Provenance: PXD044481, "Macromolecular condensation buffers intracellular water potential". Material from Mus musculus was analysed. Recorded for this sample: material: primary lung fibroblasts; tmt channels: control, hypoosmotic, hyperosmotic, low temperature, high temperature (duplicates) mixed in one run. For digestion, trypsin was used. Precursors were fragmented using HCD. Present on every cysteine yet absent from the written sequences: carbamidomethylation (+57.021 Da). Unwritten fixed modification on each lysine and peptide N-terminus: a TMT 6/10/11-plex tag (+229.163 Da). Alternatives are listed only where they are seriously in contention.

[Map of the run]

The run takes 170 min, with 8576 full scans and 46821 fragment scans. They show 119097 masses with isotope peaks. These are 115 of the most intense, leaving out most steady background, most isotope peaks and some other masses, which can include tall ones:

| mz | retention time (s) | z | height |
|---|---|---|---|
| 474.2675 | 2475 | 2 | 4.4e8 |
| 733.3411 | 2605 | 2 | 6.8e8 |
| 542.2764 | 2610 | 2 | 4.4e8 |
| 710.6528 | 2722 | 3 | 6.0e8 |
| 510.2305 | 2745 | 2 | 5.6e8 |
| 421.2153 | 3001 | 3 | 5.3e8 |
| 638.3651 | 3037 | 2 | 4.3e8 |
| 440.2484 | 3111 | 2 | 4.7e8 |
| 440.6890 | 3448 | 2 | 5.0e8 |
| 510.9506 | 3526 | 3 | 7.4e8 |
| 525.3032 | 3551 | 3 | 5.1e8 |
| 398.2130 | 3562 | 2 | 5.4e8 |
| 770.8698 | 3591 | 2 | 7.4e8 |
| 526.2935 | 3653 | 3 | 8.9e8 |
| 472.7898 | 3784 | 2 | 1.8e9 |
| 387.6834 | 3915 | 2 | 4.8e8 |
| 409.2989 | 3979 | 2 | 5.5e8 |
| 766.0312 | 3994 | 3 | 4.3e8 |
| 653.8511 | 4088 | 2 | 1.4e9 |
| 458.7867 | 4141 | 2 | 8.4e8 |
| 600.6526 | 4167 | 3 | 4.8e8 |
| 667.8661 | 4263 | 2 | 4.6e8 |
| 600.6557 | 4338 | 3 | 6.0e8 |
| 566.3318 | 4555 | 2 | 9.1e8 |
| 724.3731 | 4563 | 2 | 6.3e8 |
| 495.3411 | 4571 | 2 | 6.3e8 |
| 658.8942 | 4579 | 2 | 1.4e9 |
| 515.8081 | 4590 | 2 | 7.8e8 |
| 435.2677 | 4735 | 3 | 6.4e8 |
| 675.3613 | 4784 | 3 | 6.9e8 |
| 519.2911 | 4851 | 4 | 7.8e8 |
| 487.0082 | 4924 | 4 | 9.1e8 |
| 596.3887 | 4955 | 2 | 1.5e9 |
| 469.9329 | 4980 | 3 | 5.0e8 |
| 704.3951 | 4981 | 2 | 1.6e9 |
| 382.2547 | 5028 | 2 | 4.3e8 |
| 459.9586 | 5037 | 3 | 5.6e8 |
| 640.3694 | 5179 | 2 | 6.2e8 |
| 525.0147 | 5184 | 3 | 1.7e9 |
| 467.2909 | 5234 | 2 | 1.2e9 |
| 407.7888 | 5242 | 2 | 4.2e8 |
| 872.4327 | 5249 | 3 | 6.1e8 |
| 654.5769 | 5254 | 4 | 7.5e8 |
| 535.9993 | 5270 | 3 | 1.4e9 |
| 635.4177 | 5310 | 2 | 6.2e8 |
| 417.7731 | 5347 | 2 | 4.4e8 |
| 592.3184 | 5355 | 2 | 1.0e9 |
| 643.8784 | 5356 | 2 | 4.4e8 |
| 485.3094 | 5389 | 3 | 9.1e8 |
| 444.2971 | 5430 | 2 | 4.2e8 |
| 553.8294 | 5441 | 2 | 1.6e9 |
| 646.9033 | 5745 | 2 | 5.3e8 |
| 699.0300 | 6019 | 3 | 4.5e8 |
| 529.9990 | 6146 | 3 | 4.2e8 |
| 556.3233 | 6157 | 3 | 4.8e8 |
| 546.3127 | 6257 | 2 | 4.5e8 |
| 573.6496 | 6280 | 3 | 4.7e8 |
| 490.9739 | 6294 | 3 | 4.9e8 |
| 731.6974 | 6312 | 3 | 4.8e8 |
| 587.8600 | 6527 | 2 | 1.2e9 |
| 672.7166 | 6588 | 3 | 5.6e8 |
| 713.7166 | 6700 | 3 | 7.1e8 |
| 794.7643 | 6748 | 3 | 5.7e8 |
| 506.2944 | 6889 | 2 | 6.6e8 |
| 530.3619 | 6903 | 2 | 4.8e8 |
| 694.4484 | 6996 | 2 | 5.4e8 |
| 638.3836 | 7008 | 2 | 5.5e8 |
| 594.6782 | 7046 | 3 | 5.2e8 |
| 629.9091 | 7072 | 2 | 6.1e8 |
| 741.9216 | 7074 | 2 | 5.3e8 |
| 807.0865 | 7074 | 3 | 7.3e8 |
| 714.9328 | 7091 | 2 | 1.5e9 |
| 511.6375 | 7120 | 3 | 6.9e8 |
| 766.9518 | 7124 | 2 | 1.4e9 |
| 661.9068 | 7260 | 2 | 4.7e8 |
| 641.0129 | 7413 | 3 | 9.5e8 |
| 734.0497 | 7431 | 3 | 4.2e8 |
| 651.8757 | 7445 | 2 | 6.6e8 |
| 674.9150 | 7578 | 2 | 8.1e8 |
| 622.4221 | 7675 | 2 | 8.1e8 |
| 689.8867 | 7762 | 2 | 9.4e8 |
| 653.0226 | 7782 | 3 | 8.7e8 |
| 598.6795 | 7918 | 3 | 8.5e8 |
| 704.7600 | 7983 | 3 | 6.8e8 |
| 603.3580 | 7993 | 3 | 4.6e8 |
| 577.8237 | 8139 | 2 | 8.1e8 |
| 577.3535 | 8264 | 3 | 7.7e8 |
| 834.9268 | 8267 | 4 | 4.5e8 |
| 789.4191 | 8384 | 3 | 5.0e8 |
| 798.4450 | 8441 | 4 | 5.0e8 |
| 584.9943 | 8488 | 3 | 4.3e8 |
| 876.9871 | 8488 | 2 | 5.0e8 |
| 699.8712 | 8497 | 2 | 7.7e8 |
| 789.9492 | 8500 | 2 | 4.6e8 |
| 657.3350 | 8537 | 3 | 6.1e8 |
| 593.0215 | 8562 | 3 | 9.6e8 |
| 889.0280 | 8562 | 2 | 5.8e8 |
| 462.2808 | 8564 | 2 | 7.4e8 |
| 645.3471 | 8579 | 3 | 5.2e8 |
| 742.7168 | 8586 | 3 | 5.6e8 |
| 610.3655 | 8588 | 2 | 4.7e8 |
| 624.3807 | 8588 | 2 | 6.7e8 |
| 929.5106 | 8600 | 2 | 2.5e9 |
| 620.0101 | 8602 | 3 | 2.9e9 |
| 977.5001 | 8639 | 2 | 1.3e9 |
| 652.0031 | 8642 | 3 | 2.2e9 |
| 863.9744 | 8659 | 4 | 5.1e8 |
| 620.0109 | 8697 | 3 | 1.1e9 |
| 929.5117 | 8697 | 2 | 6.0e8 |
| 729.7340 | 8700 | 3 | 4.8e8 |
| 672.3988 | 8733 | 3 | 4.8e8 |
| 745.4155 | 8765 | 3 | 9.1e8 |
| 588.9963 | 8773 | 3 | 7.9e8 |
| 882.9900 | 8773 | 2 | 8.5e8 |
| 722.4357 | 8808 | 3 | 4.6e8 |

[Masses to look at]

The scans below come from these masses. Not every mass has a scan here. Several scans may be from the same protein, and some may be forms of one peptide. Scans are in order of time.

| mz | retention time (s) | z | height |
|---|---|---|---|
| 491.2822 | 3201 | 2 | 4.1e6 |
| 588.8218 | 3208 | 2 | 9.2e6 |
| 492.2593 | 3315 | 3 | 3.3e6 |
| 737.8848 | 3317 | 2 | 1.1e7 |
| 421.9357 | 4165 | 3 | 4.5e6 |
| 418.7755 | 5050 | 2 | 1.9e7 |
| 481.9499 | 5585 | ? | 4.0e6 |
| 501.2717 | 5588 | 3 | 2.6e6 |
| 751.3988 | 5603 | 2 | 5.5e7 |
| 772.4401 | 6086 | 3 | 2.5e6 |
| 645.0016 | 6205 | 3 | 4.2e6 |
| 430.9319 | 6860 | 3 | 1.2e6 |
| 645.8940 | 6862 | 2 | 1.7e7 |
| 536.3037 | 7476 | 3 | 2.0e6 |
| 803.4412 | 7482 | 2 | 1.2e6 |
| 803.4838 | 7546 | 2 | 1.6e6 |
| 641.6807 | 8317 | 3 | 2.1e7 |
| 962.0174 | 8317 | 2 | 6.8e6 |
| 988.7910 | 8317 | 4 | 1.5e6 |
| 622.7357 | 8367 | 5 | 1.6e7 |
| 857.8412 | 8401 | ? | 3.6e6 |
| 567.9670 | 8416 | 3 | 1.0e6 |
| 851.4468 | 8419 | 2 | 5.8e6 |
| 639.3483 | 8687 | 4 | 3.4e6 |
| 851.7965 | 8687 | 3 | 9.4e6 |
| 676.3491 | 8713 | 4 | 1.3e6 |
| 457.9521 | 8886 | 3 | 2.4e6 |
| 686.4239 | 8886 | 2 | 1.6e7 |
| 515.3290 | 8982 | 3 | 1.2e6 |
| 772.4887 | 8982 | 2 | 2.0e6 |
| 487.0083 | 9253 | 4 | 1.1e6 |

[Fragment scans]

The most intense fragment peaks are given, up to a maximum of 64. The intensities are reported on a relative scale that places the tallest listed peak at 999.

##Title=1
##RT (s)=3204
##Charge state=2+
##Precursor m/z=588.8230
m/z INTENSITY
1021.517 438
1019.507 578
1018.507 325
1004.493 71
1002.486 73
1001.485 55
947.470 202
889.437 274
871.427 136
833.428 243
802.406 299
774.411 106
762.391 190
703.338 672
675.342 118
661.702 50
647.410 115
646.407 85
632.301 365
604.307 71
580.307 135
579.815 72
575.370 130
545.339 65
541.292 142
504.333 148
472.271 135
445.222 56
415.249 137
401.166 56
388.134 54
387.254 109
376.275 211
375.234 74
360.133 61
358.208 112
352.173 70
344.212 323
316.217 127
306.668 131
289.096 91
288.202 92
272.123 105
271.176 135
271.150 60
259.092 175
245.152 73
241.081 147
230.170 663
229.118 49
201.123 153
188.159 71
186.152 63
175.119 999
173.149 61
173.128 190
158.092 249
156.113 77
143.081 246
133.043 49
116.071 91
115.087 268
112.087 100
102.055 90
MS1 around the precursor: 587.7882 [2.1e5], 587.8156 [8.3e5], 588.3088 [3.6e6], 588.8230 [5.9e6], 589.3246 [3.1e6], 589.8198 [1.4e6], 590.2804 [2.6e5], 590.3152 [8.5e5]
Peptide call: NAGCAVSLR
Confidence in the match: 0.99
Protein: Synaptojanin-2-binding protein (Synj2bp, Q9D6K5)
Matched peaks: 175.119 -> y1; 288.202 -> y2; 375.234 -> y3; 545.339 -> y5; 762.391 -> y7; 833.428 -> y8; 344.212 -> b1; 415.249 -> b2; 472.271 -> b3; 632.301 -> b4; 703.338 -> b5; 802.406 -> b6; 889.437 -> b7; 158.092 -> y1-NH3; 271.176 -> y2-NH3; 358.208 -> y3-NH3; 871.427 -> b7-H2O; 316.217 -> a1; 387.254 -> a2; 604.307 -> a4; 675.342 -> a5; 774.411 -> a6; 579.815 -> p-H2O²⁺; 580.307 -> p-NH3²⁺; 173.128 -> internal SL-CO; 201.123 -> internal SL; 289.096 -> internal AGC; 360.133 -> internal AGCA; 112.087 -> imm. R-NH3; 133.043 -> imm. C(cam); 230.170 -> tag ion

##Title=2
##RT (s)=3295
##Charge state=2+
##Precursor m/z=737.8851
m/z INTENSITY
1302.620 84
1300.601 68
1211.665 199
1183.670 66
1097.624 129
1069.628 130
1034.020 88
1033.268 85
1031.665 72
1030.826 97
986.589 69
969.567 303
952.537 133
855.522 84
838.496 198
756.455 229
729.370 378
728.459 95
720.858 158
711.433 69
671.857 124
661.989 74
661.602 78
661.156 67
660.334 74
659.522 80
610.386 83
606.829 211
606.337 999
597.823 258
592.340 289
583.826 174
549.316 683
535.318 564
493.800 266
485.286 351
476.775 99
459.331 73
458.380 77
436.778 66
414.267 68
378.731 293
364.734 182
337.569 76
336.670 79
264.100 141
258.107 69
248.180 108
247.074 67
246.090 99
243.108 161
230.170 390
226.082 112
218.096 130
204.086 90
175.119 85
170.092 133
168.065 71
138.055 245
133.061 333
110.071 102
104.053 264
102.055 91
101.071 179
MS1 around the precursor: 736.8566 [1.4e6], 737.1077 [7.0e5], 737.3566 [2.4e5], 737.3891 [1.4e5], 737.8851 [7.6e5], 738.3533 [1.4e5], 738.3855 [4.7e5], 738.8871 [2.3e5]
Peptide call: LRQEVNQNMN
Confidence in the match: 0.99
Protein: Mitochondrial import receptor subunit TOM34 (Tomm34, Q9CYG7)
Matched peaks: 133.061 -> y1; 264.100 -> y2; 756.455 -> b4; 855.522 -> b5; 969.567 -> b6; 485.286 -> b6²⁺; 1097.624 -> b7; 549.316 -> b7²⁺; 1211.665 -> b8; 606.337 -> b8²⁺; 671.857 -> b9²⁺; 246.090 -> y2-H2O; 247.074 -> y2-NH3; 610.386 -> b3-NH3; 838.496 -> b5-NH3; 952.537 -> b6-NH3; 476.775 -> b6-NH3²⁺; 597.823 -> b8-NH3²⁺; 728.459 -> a4; 1069.628 -> a7; 1183.670 -> a8; 729.370 -> p-NH3²⁺; 243.108 -> internal NQ; 258.107 -> internal QE; 101.071 -> imm. Q; 102.055 -> imm. E; 104.053 -> imm. M; 230.170 -> tag ion

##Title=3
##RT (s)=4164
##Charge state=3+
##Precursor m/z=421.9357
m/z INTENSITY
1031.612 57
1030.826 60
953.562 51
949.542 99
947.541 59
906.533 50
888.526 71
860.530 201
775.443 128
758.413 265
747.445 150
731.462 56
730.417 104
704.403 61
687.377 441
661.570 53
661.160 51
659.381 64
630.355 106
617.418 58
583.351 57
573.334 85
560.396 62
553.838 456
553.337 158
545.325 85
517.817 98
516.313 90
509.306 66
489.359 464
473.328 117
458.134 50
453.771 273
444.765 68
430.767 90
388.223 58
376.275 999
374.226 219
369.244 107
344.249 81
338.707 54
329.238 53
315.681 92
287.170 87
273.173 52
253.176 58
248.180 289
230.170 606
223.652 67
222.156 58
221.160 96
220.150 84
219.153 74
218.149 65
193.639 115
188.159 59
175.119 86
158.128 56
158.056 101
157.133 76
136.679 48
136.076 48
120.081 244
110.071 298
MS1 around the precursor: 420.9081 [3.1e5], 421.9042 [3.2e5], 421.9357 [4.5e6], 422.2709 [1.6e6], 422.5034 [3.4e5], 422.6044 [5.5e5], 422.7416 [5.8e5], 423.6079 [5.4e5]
Peptide call: RFGGGALK
Confidence in the match: 0.99
Protein: Rab-like protein 3 (Rabl3, Q9D4V7)
Matched peaks: 376.275 -> y1; 489.359 -> y2; 560.396 -> y3; 617.418 -> y4; 731.462 -> y6; 193.639 -> b1²⁺; 704.403 -> b5; 775.443 -> b6; 388.223 -> b6²⁺; 888.526 -> b7; 444.765 -> b7²⁺; 516.313 -> b2-NH3; 573.334 -> b3-NH3; 287.170 -> b3-NH3²⁺; 630.355 -> b4-NH3; 315.681 -> b4-NH3²⁺; 687.377 -> b5-NH3; 758.413 -> b6-NH3; 747.445 -> a6; 860.530 -> a7; 120.081 -> imm. F; 230.170 -> tag ion

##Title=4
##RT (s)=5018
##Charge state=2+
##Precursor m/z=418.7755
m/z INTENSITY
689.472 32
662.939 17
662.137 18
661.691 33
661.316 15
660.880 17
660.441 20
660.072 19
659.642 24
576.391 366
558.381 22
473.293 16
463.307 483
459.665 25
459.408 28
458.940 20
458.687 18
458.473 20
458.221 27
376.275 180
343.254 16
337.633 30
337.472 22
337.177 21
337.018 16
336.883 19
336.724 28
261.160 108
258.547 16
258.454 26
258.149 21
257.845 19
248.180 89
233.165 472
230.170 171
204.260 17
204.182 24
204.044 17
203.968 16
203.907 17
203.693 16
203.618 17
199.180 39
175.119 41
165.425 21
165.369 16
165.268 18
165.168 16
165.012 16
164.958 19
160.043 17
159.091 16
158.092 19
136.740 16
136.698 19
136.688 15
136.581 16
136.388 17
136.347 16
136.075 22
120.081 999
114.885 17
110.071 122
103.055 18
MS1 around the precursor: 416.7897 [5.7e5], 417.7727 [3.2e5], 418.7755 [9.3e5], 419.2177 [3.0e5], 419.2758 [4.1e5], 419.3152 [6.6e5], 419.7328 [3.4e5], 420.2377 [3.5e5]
Peptide call: no peptide assigned

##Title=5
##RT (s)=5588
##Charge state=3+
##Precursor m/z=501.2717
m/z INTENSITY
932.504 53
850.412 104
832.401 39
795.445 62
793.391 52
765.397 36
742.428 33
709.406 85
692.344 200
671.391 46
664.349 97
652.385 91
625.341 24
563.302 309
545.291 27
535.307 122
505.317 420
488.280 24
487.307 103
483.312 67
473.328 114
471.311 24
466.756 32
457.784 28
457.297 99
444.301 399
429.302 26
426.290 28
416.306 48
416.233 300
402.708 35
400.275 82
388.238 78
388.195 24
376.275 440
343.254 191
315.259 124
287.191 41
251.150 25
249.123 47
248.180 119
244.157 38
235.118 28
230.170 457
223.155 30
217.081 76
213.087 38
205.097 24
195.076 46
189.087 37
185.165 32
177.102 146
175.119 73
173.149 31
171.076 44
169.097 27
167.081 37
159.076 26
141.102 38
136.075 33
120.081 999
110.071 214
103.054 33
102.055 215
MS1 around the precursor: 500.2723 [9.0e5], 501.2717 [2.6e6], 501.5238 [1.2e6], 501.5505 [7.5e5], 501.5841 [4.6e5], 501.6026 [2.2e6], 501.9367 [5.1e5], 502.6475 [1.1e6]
Peptide call: GEFETGFEK
Confidence in the match: 0.90
Protein: Eukaryotic peptide chain release factor GTP-binding subunit ERF3A (Gspt1, Q8R050) (or a close relative)
Matched peaks: 376.275 -> y1; 505.317 -> y2; 652.385 -> y3; 709.406 -> y4; 287.191 -> b1; 416.233 -> b2; 563.302 -> b3; 692.344 -> b4; 793.391 -> b5; 850.412 -> b6; 487.307 -> y2-H2O; 244.157 -> y2-H2O²⁺; 545.291 -> b3-H2O; 832.401 -> b6-H2O; 388.238 -> a2; 535.307 -> a3; 664.349 -> a4; 765.397 -> a5; 159.076 -> internal TG; 177.102 -> internal GF-CO; 205.097 -> internal GF; 102.055 -> imm. E; 120.081 -> imm. F; 230.170 -> tag ion

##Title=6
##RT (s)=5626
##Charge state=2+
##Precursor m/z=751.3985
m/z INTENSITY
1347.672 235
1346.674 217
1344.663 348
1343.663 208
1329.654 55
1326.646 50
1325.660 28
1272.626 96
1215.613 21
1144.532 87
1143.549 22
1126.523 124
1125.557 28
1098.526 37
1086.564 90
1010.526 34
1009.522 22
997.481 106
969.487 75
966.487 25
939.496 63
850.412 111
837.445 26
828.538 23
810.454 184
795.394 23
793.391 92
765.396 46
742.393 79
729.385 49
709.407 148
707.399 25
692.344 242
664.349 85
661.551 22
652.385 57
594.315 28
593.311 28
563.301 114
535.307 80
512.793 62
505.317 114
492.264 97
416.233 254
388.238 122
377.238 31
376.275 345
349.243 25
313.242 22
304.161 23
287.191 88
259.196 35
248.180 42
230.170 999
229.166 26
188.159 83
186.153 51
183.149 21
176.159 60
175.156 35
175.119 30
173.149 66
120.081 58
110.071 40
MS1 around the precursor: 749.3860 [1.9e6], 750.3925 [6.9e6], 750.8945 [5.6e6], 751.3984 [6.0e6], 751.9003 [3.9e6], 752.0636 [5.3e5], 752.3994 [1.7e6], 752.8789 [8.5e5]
The same neutral mass as scan 5, in a different charge state. The peaks in common include that scan's b3, b4, b5, b6, y1, y2, y3 and y4.
Peptide call: GEFETGFEK
Confidence in the match: 0.99
Protein: Eukaryotic peptide chain release factor GTP-binding subunit ERF3A (Gspt1, Q8R050) (or a close relative)
Matched peaks: 376.275 -> y1; 505.317 -> y2; 652.385 -> y3; 709.407 -> y4; 810.454 -> y5; 939.496 -> y6; 1086.564 -> y7; 1215.613 -> y8; 287.191 -> b1; 416.233 -> b2; 563.301 -> b3; 692.344 -> b4; 793.391 -> b5; 850.412 -> b6; 997.481 -> b7; 1126.523 -> b8; 259.196 -> a1; 388.238 -> a2; 535.307 -> a3; 664.349 -> a4; 765.396 -> a5; 969.487 -> a7; 1098.526 -> a8; 742.393 -> p-H2O²⁺; 120.081 -> imm. F; 230.170 -> tag ion

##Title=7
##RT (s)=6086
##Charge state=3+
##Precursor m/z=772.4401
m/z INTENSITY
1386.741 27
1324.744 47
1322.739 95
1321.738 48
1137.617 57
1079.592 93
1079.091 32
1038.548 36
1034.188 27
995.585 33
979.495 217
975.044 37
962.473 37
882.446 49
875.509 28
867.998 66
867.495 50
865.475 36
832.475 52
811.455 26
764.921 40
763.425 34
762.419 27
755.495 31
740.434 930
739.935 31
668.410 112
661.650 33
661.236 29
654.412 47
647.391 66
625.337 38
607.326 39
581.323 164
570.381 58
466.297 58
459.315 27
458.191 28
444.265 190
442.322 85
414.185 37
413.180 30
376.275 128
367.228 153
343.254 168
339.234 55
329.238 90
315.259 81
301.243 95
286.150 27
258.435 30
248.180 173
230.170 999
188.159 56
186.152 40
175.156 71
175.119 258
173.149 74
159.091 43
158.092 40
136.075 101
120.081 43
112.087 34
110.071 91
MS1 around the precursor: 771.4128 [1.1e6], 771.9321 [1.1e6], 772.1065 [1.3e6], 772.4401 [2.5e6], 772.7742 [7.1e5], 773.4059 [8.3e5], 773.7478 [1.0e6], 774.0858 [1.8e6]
Peptide call: HVDLGGGLKPPGYYVQR isolated at M+1
Confidence in the match: 0.99
Protein: E3 ubiquitin-protein ligase HECTD1 (Hectd1, Q69ZR2)
Matched peaks: 175.119 -> y1; 882.446 -> y7; 979.495 -> y8; 867.495 -> y14²⁺; 367.228 -> b1; 466.297 -> b2; 581.323 -> b3; 865.475 -> b7; 668.410 -> b9²⁺; 875.509 -> b13²⁺; 158.092 -> y1-NH3; 286.150 -> y2-NH3; 962.473 -> y8-NH3; 339.234 -> a1; 110.071 -> imm. H; 112.087 -> imm. R-NH3; 136.075 -> imm. Y; 230.170 -> tag ion; 867.998 -> y14²⁺ isotope

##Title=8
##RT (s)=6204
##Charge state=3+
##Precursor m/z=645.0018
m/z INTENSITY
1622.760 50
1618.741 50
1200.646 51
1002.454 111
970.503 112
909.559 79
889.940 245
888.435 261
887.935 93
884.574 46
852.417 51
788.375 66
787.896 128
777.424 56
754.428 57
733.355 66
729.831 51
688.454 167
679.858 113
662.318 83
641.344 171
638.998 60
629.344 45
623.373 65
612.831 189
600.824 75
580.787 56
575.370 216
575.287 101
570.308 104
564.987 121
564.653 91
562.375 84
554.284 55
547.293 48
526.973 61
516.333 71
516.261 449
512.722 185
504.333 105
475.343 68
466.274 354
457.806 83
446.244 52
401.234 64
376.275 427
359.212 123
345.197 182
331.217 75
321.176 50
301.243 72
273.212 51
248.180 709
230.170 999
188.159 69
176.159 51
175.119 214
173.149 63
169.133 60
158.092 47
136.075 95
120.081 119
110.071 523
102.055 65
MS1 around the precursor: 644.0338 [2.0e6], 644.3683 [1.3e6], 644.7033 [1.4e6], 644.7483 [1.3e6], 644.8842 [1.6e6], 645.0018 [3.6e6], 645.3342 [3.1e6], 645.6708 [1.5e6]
Peptide call: no reliable match

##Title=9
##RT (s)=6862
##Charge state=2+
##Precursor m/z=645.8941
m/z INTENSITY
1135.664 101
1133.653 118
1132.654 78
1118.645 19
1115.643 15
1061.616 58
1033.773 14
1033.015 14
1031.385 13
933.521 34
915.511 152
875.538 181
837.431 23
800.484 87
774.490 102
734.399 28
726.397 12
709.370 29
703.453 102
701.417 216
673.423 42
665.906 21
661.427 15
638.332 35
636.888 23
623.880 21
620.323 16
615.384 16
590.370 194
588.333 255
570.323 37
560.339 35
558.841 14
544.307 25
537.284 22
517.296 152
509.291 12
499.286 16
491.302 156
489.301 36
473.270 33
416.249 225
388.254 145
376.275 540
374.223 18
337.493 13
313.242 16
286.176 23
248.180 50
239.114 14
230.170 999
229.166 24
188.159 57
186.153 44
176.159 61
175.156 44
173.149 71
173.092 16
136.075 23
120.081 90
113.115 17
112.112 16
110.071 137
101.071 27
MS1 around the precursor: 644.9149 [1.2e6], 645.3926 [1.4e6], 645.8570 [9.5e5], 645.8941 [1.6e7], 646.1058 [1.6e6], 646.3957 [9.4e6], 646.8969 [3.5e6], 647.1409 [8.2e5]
Peptide call: WTAIVDK
Confidence in the match: 0.99
Protein: Importin-7 (Ipo7, Q9EPL8)
Matched peaks: 376.275 -> y1; 491.302 -> y2; 590.370 -> y3; 703.453 -> y4; 774.490 -> y5; 875.538 -> y6; 416.249 -> b1; 517.296 -> b2; 588.333 -> b3; 701.417 -> b4; 800.484 -> b5; 915.511 -> b6; 499.286 -> b2-H2O; 570.323 -> b3-H2O; 388.254 -> a1; 489.301 -> a2; 560.339 -> a3; 673.423 -> a4; 636.888 -> p-H2O²⁺; 173.092 -> internal TA; 286.176 -> internal TAI; 230.170 -> tag ion

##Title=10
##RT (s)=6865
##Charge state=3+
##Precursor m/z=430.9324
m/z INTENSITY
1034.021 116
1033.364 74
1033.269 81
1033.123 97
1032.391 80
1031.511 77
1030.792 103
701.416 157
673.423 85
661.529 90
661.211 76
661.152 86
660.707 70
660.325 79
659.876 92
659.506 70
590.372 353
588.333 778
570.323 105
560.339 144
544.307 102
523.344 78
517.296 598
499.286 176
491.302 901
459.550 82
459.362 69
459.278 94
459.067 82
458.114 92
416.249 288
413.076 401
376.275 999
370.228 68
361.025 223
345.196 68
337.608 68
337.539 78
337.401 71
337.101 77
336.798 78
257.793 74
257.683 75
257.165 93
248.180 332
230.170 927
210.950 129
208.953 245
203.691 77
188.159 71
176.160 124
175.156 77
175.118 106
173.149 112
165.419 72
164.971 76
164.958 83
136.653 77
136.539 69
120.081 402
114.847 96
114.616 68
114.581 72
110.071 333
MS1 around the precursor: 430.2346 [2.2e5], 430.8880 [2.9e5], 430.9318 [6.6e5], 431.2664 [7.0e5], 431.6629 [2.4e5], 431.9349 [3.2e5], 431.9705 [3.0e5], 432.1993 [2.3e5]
The same neutral mass as scan 9, in a different charge state and at about the same time. Recurring here: scan 9's b1, b2, b3, b4, y1, y2 and y3.
Peptide call: WTAIVDK
Confidence in the match: 0.99
Protein: Importin-7 (Ipo7, Q9EPL8)
Matched peaks: 376.275 -> y1; 491.302 -> y2; 590.372 -> y3; 416.249 -> b1; 517.296 -> b2; 588.333 -> b3; 701.416 -> b4; 499.286 -> b2-H2O; 570.323 -> b3-H2O; 560.339 -> a3; 673.423 -> a4; 230.170 -> tag ion

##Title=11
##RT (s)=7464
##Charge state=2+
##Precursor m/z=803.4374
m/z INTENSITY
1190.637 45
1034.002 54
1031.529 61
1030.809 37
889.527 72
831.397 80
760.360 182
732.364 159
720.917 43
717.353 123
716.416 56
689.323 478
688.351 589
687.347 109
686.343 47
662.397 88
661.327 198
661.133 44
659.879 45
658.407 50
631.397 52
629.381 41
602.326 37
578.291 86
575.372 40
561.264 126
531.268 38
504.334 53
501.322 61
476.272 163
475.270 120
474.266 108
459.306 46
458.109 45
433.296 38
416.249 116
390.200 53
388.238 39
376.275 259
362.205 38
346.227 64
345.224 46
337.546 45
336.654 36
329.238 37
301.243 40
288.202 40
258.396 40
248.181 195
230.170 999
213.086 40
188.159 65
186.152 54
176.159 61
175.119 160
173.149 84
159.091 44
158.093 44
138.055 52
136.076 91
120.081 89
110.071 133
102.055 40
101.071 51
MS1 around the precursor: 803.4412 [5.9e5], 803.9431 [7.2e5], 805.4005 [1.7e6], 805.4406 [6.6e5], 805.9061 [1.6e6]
Peptide call: WWDNISAQK
Confidence in the match: 0.90
Protein: Alpha-mannosidase 2x (Man2a2, Q8BRK9)
Matched peaks: 376.275 -> y1; 504.334 -> y2; 575.372 -> y3; 662.397 -> y4; 889.527 -> y6; 1190.637 -> y8; 416.249 -> b1; 602.326 -> b2; 717.353 -> b3; 831.397 -> b4; 101.071 -> imm. Q; 159.091 -> imm. W; 230.170 -> tag ion

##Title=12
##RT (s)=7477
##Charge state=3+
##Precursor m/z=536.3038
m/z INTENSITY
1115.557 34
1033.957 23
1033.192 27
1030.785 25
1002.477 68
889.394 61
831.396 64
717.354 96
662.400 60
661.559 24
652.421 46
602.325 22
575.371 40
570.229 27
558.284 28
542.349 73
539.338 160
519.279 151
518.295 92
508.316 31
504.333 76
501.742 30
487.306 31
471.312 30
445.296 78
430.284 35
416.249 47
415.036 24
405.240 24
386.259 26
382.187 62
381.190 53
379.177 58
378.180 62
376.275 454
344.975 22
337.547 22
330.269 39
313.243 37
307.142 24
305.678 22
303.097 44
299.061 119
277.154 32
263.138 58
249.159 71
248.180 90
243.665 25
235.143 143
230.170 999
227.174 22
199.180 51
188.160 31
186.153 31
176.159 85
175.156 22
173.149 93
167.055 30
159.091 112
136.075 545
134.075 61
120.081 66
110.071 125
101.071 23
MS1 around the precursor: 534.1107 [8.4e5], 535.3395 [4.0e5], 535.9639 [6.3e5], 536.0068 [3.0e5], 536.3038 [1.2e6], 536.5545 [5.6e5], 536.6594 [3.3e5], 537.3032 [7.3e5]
Peptide call: WWDNISAQK isolated at M+1
Confidence in the match: 0.90
Protein: Alpha-mannosidase 2x (Man2a2, Q8BRK9)
Matched peaks: 376.275 -> y1; 504.333 -> y2; 575.371 -> y3; 662.400 -> y4; 416.249 -> b1; 602.325 -> b2; 717.354 -> b3; 831.396 -> b4; 487.306 -> y2-NH3; 101.071 -> imm. Q; 159.091 -> imm. W; 230.170 -> tag ion

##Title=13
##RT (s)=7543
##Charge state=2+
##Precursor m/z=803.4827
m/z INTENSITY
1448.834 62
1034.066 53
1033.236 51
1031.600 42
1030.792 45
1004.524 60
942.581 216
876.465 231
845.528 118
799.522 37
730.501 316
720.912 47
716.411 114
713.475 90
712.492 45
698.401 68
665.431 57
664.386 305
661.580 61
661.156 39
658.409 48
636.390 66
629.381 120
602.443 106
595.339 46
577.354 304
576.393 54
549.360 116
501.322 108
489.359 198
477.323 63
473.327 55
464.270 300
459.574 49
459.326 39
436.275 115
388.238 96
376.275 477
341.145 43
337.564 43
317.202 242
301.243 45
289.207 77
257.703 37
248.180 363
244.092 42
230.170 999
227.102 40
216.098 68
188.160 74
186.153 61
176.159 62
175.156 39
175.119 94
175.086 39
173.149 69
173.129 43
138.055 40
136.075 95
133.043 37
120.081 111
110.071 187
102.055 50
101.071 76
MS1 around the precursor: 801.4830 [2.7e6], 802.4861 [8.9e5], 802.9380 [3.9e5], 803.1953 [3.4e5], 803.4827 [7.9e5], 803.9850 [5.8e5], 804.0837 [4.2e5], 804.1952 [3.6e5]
Peptide call: SFLSPN[+0.9840]QILK
Confidence in the match: 0.99
Protein: ATP synthase peripheral stalk subunit OSCP, mitochondrial (Atp5po, Q9DB20)
Matched peaks: 376.275 -> y1; 489.359 -> y2; 602.443 -> y3; 730.501 -> y4; 845.528 -> y5; 942.581 -> y6; 317.202 -> b1; 464.270 -> b2; 577.354 -> b3; 664.386 -> b4; 876.465 -> b6; 1004.524 -> b7; 712.492 -> y4-H2O; 713.475 -> y4-NH3; 289.207 -> a1; 436.275 -> a2; 549.360 -> a3; 636.390 -> a4; 216.098 -> internal N[+0.9840]Q-CO; 244.092 -> internal N[+0.9840]Q; 341.145 -> internal PN[+0.9840]Q; 101.071 -> imm. Q; 120.081 -> imm. F; 230.170 -> tag ion

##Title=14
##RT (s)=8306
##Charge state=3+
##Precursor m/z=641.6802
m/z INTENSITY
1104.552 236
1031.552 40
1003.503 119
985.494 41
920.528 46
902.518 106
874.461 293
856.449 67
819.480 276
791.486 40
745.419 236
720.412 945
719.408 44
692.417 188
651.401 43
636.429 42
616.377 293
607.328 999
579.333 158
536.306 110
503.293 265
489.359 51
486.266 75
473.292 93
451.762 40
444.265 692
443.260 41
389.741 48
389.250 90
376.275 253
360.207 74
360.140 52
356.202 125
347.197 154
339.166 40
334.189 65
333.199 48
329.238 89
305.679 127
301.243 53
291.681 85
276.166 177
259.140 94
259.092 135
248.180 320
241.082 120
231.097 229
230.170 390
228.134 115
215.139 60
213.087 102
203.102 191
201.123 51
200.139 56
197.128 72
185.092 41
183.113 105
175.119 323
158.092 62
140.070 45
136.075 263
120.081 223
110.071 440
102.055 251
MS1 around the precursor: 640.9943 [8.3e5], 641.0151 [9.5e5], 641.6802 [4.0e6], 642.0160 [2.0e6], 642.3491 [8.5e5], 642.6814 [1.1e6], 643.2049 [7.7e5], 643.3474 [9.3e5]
Peptide call: VDYLVTEEEINLTR
Confidence in the match: 0.99
Protein: Synaptojanin-2-binding protein (Synj2bp, Q9D6K5)
Matched peaks: 175.119 -> y1; 276.166 -> y2; 389.250 -> y3; 503.293 -> y4; 616.377 -> y5; 745.419 -> y6; 874.461 -> y7; 1003.503 -> y8; 1104.552 -> y9; 329.238 -> b1; 444.265 -> b2; 607.328 -> b3; 720.412 -> b4; 819.480 -> b5; 920.528 -> b6; 158.092 -> y1-NH3; 259.140 -> y2-NH3; 486.266 -> y4-NH3; 856.449 -> y7-H2O; 985.494 -> y8-H2O; 902.518 -> b6-H2O; 1031.552 -> b7-H2O; 301.243 -> a1; 579.333 -> a3; 692.417 -> a4; 791.486 -> a5; 183.113 -> internal VT-H2O; 197.128 -> internal LT-H2O; 200.139 -> internal IN-CO; 201.123 -> internal VT; 203.102 -> internal TE-CO; 213.087 -> internal TE-H2O; 215.139 -> internal LT; 228.134 -> internal IN; 231.097 -> internal TE; 241.082 -> internal EE-H2O; 259.092 -> internal EE; 360.140 -> internal TEE; 102.055 -> imm. E; 136.075 -> imm. Y; 230.170 -> tag ion

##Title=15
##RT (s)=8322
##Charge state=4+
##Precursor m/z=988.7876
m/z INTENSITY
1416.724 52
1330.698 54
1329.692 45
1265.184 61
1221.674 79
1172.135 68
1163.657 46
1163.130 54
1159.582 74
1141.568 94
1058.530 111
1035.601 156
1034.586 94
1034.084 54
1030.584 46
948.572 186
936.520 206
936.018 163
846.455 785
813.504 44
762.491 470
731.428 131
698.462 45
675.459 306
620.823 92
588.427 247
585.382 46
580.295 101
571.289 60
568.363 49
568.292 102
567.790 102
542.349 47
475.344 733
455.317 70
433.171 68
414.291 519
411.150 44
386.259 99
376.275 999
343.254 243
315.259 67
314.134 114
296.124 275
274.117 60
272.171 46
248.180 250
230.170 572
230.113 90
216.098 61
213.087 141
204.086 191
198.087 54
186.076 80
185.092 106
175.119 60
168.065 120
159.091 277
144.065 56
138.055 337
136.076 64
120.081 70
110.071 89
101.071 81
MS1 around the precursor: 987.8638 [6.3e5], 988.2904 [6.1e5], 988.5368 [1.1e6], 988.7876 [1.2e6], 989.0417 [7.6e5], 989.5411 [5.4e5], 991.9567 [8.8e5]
Peptide call: LAPGYDPDTVASPKPVSSTVSGTTQSWSSLVK isolated at M+2
Confidence in the match: 0.98
Protein: E3 ubiquitin-protein ligase HECTD1 (Hectd1, Q69ZR2)
Matched peaks: 376.275 -> y1; 475.344 -> y2; 588.427 -> y3; 675.459 -> y4; 762.491 -> y5; 948.572 -> y6; 1035.601 -> y7; 1163.657 -> y8; 343.254 -> b1; 414.291 -> b2; 568.363 -> b4; 731.428 -> b5; 846.455 -> b6; 1058.530 -> b8; 1159.582 -> b9; 1329.692 -> b11; 1416.724 -> b12; 936.018 -> b14²⁺; 1034.084 -> b16²⁺; 1141.568 -> b9-H2O; 1163.130 -> b19-NH3²⁺; 315.259 -> a1; 185.092 -> internal SP; 198.087 -> internal QS-H2O; 213.087 -> internal DP; 216.098 -> internal QS; 230.113 -> internal TQ; 274.117 -> internal SW; 296.124 -> internal PDT-H2O; 314.134 -> internal PDT; 433.171 -> internal PGYD; 455.317 -> internal PK; 542.349 -> internal SPK; 101.071 -> imm. Q; 136.076 -> imm. Y; 159.091 -> imm. W; 230.170 -> tag ion; 936.520 -> b14²⁺ isotope; 1034.586 -> b16²⁺ isotope; 1330.698 -> b11 isotope

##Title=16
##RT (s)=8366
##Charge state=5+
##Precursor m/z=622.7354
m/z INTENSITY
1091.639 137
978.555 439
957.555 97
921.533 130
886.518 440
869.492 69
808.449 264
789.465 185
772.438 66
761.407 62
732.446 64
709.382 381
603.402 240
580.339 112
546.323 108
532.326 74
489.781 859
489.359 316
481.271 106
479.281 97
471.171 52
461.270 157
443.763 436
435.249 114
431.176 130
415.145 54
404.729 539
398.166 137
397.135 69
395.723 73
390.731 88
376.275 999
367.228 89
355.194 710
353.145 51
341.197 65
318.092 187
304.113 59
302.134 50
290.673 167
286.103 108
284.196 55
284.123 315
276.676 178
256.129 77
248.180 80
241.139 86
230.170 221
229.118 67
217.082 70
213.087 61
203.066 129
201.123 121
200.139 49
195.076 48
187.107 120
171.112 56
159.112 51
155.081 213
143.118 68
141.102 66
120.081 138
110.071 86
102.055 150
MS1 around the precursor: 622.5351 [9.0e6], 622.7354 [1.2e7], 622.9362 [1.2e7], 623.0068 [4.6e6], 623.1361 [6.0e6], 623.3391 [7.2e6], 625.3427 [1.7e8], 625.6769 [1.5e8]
Peptide call: HNVEVLGILSDDVETDSVAPGENLK isolated at M+1
Confidence in the match: 0.99
Protein: Eukaryotic peptide chain release factor GTP-binding subunit ERF3A (Gspt1, Q8R050)
Matched peaks: 376.275 -> y1; 489.359 -> y2; 603.402 -> y3; 732.446 -> y4; 789.465 -> y5; 886.518 -> y6; 443.763 -> y6²⁺; 957.555 -> y7; 479.281 -> y7²⁺; 367.228 -> b1; 481.271 -> b2; 241.139 -> b2²⁺; 580.339 -> b3; 290.673 -> b3²⁺; 709.382 -> b4; 355.194 -> b4²⁺; 808.449 -> b5; 404.729 -> b5²⁺; 921.533 -> b6; 461.270 -> b6²⁺; 978.555 -> b7; 489.781 -> b7²⁺; 1091.639 -> b8; 546.323 -> b8²⁺; 761.407 -> b12²⁺; 772.438 -> y5-NH3; 869.492 -> y6-NH3; 435.249 -> y6-NH3²⁺; 395.723 -> b5-H2O²⁺; 143.118 -> internal LG-CO; 155.081 -> internal PG; 159.112 -> internal SV-CO; 171.112 -> internal LG; 187.107 -> internal SV; 201.123 -> internal LS; 203.066 -> internal SD; 217.082 -> internal TD; 229.118 -> internal VE; 284.123 -> internal PGE; 284.196 -> internal LGI; 286.103 -> internal TDS-H2O; 302.134 -> internal DSV; 304.113 -> internal TDS; 318.092 -> internal SDD; 398.166 -> internal PGEN; 431.176 -> internal LSDD; 102.055 -> imm. E; 110.071 -> imm. H; 230.170 -> tag ion

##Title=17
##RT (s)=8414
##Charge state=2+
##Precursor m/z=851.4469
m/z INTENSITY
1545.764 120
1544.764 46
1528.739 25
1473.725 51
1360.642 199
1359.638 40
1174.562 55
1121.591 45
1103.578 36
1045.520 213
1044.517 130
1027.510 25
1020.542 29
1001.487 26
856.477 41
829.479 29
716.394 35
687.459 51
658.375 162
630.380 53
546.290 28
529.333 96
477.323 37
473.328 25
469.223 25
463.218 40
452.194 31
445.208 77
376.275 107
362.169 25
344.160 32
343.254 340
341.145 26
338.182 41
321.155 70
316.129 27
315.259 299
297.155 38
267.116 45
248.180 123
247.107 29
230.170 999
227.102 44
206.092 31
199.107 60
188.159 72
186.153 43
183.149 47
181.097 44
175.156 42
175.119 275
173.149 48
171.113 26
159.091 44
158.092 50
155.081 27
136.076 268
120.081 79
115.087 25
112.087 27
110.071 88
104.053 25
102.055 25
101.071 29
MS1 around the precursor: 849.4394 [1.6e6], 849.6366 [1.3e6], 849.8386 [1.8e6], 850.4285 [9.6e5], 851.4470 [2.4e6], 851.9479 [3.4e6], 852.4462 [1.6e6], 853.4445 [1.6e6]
Peptide call: IWEPTYTIMYR
Confidence in the match: 0.99
Protein: E3 ubiquitin-protein ligase HECTD1 (Hectd1, Q69ZR2)
Matched peaks: 175.119 -> y1; 338.182 -> y2; 469.223 -> y3; 1044.517 -> y8; 1359.638 -> y10; 343.254 -> b1; 529.333 -> b2; 658.375 -> b3; 856.477 -> b5; 158.092 -> y1-NH3; 321.155 -> y2-NH3; 452.194 -> y3-NH3; 315.259 -> a1; 630.380 -> a3; 344.160 -> internal PTY-H2O; 362.169 -> internal PTY; 463.218 -> internal PTYT; 102.055 -> imm. E; 104.053 -> imm. M; 112.087 -> imm. R-NH3; 136.076 -> imm. Y; 159.091 -> imm. W; 230.170 -> tag ion

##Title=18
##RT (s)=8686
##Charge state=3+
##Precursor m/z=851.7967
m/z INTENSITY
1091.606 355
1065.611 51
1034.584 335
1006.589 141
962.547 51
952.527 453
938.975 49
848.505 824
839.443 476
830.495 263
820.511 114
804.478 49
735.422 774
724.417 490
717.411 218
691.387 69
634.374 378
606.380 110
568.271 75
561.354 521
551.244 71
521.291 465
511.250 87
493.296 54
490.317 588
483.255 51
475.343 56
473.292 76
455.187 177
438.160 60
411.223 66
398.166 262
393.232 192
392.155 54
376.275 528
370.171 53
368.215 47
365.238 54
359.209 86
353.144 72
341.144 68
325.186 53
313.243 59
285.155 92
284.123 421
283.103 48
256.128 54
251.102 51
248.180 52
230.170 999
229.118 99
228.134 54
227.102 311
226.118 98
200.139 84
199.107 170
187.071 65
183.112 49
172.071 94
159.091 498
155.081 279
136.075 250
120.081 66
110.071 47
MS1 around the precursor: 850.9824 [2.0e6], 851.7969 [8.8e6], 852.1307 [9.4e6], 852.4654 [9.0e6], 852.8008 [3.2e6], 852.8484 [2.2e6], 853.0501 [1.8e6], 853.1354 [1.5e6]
Peptide call: YQITLWGPEGNILDYANK
Confidence in the match: 0.99
Protein: Alpha-N-acetylglucosaminidase (Naglu, O88325)
Matched peaks: 376.275 -> y1; 490.317 -> y2; 561.354 -> y3; 724.417 -> y4; 839.443 -> y5; 952.527 -> y6; 1065.611 -> y7; 393.232 -> b1; 521.291 -> b2; 634.374 -> b3; 735.422 -> b4; 848.505 -> b5; 1034.584 -> b6; 1091.606 -> b7; 473.292 -> y2-NH3; 411.223 -> y5-H2O²⁺; 717.411 -> b4-H2O; 830.495 -> b5-H2O; 365.238 -> a1; 493.296 -> a2; 606.380 -> a3; 820.511 -> a5; 1006.589 -> a6; 155.081 -> internal GP; 172.071 -> internal GN; 187.071 -> internal EG; 199.107 -> internal PE-CO; 200.139 -> internal NI-CO; 227.102 -> internal PE; 228.134 -> internal NI; 229.118 -> internal LD; 284.123 -> internal GPE; 285.155 -> internal GNI; 341.144 -> internal GPEG; 398.166 -> internal PEGN; 511.250 -> internal PEGNI; 136.075 -> imm. Y; 159.091 -> imm. W; 230.170 -> tag ion

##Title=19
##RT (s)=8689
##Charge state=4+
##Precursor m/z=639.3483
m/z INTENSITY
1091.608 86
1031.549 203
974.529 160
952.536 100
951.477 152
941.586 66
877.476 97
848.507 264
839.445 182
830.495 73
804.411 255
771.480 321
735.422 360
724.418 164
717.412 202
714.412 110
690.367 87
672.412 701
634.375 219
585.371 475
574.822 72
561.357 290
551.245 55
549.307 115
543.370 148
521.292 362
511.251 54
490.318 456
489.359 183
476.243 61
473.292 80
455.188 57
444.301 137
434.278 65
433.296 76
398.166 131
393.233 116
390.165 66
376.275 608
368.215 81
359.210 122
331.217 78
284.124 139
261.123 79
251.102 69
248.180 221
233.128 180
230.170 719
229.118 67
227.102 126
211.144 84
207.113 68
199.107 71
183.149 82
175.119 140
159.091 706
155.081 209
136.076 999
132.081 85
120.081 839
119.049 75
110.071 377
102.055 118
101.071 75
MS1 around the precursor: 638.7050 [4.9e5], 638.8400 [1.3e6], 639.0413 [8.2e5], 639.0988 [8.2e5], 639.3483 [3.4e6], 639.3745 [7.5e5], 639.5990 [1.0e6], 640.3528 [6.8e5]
Peptide call: YQITLWGPEGNILDYANK isolated at M+1
Confidence in the match: 0.95
Protein: Alpha-N-acetylglucosaminidase (Naglu, O88325)
Matched peaks: 376.275 -> y1; 490.318 -> y2; 561.357 -> y3; 724.418 -> y4; 839.445 -> y5; 952.536 -> y6; 393.233 -> b1; 521.292 -> b2; 634.375 -> b3; 735.422 -> b4; 848.507 -> b5; 1091.608 -> b7; 473.292 -> y2-NH3; 717.412 -> b4-H2O; 830.495 -> b5-H2O; 284.124 -> internal GPE; 398.166 -> internal PEGN; 511.251 -> internal PEGNI; 101.071 -> imm. Q; 102.055 -> imm. E; 136.076 -> imm. Y; 159.091 -> imm. W; 230.170 -> tag ion

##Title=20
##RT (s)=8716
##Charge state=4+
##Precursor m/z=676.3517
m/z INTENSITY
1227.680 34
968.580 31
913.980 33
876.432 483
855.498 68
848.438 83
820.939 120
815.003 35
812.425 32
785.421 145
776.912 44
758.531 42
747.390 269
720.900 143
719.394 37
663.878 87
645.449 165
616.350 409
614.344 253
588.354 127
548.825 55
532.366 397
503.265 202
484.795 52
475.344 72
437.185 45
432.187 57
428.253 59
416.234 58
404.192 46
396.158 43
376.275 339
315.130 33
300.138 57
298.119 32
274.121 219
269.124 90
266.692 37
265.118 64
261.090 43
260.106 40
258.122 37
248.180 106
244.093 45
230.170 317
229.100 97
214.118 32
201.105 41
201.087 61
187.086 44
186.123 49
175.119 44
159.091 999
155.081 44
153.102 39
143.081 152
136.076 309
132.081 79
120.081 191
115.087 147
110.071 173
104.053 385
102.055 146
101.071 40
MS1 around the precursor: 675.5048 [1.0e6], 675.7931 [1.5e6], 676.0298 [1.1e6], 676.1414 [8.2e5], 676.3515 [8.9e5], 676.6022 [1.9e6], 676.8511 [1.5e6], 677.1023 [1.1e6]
Peptide call: GESLMEWAENVMQIHADRK
Confidence in the match: 0.99
Protein: E3 ubiquitin-protein ligase HECTD1 (Hectd1, Q69ZR2)
Matched peaks: 376.275 -> y1; 266.692 -> y2²⁺; 855.498 -> y5; 428.253 -> y5²⁺; 968.580 -> y6; 484.795 -> y6²⁺; 548.825 -> y7²⁺; 1227.680 -> y8; 614.344 -> y8²⁺; 663.878 -> y9²⁺; 720.900 -> y10²⁺; 785.421 -> y11²⁺; 820.939 -> y12²⁺; 913.980 -> y13²⁺; 416.234 -> b2; 503.265 -> b3; 616.350 -> b4; 747.390 -> b5; 876.432 -> b6; 776.912 -> y11-NH3²⁺; 812.425 -> y12-NH3²⁺; 588.354 -> a4; 719.394 -> a5; 848.438 -> a6; 186.123 -> internal NV-CO; 201.087 -> internal AE; 214.118 -> internal NV; 244.093 -> internal EN; 258.122 -> internal WA; 260.106 -> internal MQ; 261.090 -> internal ME; 315.130 -> internal AEN; 101.071 -> imm. Q; 102.055 -> imm. E; 104.053 -> imm. M; 110.071 -> imm. H; 159.091 -> imm. W; 230.170 -> tag ion

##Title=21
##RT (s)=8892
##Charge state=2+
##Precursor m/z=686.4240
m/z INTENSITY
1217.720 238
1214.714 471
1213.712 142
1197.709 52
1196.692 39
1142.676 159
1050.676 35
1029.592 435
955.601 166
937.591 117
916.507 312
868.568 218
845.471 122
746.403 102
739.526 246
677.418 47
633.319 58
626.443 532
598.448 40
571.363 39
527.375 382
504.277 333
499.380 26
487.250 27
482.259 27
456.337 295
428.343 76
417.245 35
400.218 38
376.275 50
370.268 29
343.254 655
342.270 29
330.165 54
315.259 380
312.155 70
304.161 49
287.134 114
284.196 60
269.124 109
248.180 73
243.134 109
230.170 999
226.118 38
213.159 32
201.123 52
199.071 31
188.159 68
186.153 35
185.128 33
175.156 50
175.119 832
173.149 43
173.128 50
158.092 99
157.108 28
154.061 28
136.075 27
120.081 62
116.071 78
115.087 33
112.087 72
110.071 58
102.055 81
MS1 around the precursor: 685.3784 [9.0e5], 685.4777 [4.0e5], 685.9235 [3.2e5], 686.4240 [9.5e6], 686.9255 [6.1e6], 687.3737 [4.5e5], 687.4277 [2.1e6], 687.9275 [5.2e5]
Peptide call: LIAVLESIER
Confidence in the match: 0.99
Protein: E3 ubiquitin-protein ligase HECTD1 (Hectd1, Q69ZR2)
Matched peaks: 175.119 -> y1; 304.161 -> y2; 417.245 -> y3; 504.277 -> y4; 633.319 -> y5; 746.403 -> y6; 845.471 -> y7; 916.507 -> y8; 1029.592 -> y9; 343.254 -> b1; 456.337 -> b2; 527.375 -> b3; 626.443 -> b4; 739.526 -> b5; 868.568 -> b6; 955.601 -> b7; 157.108 -> y1-H2O; 158.092 -> y1-NH3; 287.134 -> y2-NH3; 400.218 -> y3-NH3; 487.250 -> y4-NH3; 937.591 -> b7-H2O; 1050.676 -> b8-H2O; 315.259 -> a1; 428.343 -> a2; 499.380 -> a3; 598.448 -> a4; 677.418 -> p-H2O²⁺; 173.128 -> internal SI-CO; 185.128 -> internal IA; 201.123 -> internal SI; 213.159 -> internal VL; 243.134 -> internal LE; 284.196 -> internal IAV; 312.155 -> internal LES-H2O; 330.165 -> internal LES; 102.055 -> imm. E; 112.087 -> imm. R-NH3; 230.170 -> tag ion

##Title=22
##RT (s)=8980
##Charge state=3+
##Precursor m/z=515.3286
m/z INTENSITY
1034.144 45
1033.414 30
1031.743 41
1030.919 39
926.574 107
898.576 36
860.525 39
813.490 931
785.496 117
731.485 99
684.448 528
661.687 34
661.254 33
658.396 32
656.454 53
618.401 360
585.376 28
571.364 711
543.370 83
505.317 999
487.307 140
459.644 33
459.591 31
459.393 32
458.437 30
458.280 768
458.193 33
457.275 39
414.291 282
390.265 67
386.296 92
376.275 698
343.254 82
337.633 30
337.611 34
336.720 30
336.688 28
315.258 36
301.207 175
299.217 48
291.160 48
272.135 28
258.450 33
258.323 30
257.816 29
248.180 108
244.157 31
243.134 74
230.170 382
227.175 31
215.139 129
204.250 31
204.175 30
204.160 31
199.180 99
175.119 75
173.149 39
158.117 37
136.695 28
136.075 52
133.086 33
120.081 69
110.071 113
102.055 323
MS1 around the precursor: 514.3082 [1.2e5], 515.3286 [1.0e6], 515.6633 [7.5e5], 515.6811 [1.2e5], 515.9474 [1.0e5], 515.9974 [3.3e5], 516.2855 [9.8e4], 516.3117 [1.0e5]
Peptide call: LDILELLEK
Confidence in the match: 0.99
Protein: Origin recognition complex subunit 4 (Orc4, O88708)
Matched peaks: 376.275 -> y1; 505.317 -> y2; 618.401 -> y3; 731.485 -> y4; 860.525 -> y5; 487.307 -> y6²⁺; 343.254 -> b1; 458.280 -> b2; 571.364 -> b3; 684.448 -> b4; 813.490 -> b5; 926.574 -> b6; 244.157 -> y2-H2O²⁺; 315.258 -> a1; 543.370 -> a3; 656.454 -> a4; 785.496 -> a5; 898.576 -> a6; 199.180 -> internal IL-CO; 215.139 -> internal LE-CO; 227.175 -> internal IL; 243.134 -> internal LE; 102.055 -> imm. E; 230.170 -> tag ion

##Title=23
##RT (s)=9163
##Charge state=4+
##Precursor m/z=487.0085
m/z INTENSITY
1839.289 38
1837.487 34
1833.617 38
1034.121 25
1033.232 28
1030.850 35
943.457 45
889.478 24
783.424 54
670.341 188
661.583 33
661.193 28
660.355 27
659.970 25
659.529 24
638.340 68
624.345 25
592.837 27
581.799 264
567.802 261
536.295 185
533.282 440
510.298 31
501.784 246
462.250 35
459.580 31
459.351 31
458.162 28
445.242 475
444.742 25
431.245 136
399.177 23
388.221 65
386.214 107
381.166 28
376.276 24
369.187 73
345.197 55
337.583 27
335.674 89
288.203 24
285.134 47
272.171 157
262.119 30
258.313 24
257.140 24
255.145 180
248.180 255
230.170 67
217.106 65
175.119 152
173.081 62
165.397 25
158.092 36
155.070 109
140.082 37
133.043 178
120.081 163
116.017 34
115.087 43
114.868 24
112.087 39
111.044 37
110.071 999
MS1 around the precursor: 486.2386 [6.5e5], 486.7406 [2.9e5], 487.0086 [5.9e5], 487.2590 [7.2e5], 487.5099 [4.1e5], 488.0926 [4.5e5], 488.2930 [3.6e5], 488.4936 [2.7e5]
Peptide call: unidentified

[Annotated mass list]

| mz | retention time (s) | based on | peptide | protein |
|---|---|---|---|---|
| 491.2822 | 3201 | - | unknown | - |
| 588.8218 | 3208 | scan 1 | NAGCAVSLR | Synj2bp |
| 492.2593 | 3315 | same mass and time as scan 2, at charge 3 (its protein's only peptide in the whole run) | LRQEVNQNMN | Tomm34 (rests on one peptide) |
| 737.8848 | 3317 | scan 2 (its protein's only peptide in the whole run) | LRQEVNQNMN | Tomm34 (rests on one peptide) |
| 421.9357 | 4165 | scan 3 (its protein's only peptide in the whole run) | RFGGGALK | Rabl3 (rests on one peptide) |
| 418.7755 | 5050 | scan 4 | unknown | - |
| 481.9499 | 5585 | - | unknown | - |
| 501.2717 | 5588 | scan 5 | GEFETGFEK | Gspt1 (or a close relative) |
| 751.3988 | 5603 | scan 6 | GEFETGFEK | Gspt1 (or a close relative) |
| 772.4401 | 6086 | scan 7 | HVDLGGGLKPPGYYVQR isolated at M+1 | Hectd1 |
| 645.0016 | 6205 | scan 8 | unknown | - |
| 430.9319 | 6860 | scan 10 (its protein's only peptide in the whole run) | WTAIVDK | Ipo7 (rests on one peptide) |
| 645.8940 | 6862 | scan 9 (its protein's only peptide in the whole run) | WTAIVDK | Ipo7 (rests on one peptide) |
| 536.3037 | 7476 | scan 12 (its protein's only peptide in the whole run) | WWDNISAQK isolated at M+1 | Man2a2 (rests on one peptide) |
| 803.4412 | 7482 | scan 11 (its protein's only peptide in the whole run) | WWDNISAQK | Man2a2 (rests on one peptide) |
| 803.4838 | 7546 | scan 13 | SFLSPN[+0.9840]QILK | Atp5po |
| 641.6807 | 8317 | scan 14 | VDYLVTEEEINLTR | Synj2bp |
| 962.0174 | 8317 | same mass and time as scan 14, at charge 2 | VDYLVTEEEINLTR | Synj2bp |
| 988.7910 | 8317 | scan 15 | LAPGYDPDTVASPKPVSSTVSGTTQSWSSLVK isolated at M+2 | Hectd1 |
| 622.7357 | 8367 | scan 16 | HNVEVLGILSDDVETDSVAPGENLK isolated at M+1 | Gspt1 |
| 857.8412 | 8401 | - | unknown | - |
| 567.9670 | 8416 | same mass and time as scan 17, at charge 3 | IWEPTYTIMYR | Hectd1 |
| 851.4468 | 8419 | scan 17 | IWEPTYTIMYR | Hectd1 |
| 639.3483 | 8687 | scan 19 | YQITLWGPEGNILDYANK isolated at M+1 | Naglu |
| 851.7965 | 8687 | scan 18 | YQITLWGPEGNILDYANK | Naglu |
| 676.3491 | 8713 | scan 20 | GESLMEWAENVMQIHADRK | Hectd1 |
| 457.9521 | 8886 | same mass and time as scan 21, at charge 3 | LIAVLESIER | Hectd1 |
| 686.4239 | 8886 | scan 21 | LIAVLESIER | Hectd1 |
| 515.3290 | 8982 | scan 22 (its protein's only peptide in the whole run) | LDILELLEK | Orc4 (rests on one peptide) |
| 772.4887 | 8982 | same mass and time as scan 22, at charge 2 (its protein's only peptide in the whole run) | LDILELLEK | Orc4 (rests on one peptide) |
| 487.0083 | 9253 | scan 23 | unknown | - |

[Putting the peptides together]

- Scans 1 and 14: 2 peptides of Synaptojanin-2-binding protein (Synj2bp, Q9D6K5). These scans cover residues 5-18 and 87-95 of its 145 residues.
- Scans 5, 6 and 16: 2 peptides of Eukaryotic peptide chain release factor GTP-binding subunit ERF3A (Gspt1, Q8R050). These scans cover residues 325-333 and 476-500 of its 636 residues. 1 of the peptides could also come from a close relative.
- Scans 7, 15, 17, 20 and 21: 5 peptides of E3 ubiquitin-protein ligase HECTD1 (Hectd1, Q69ZR2). These scans cover residues 973-982, 1339-1370, 1872-1882, 2143-2161 and 2211-2227 of its 2618 residues.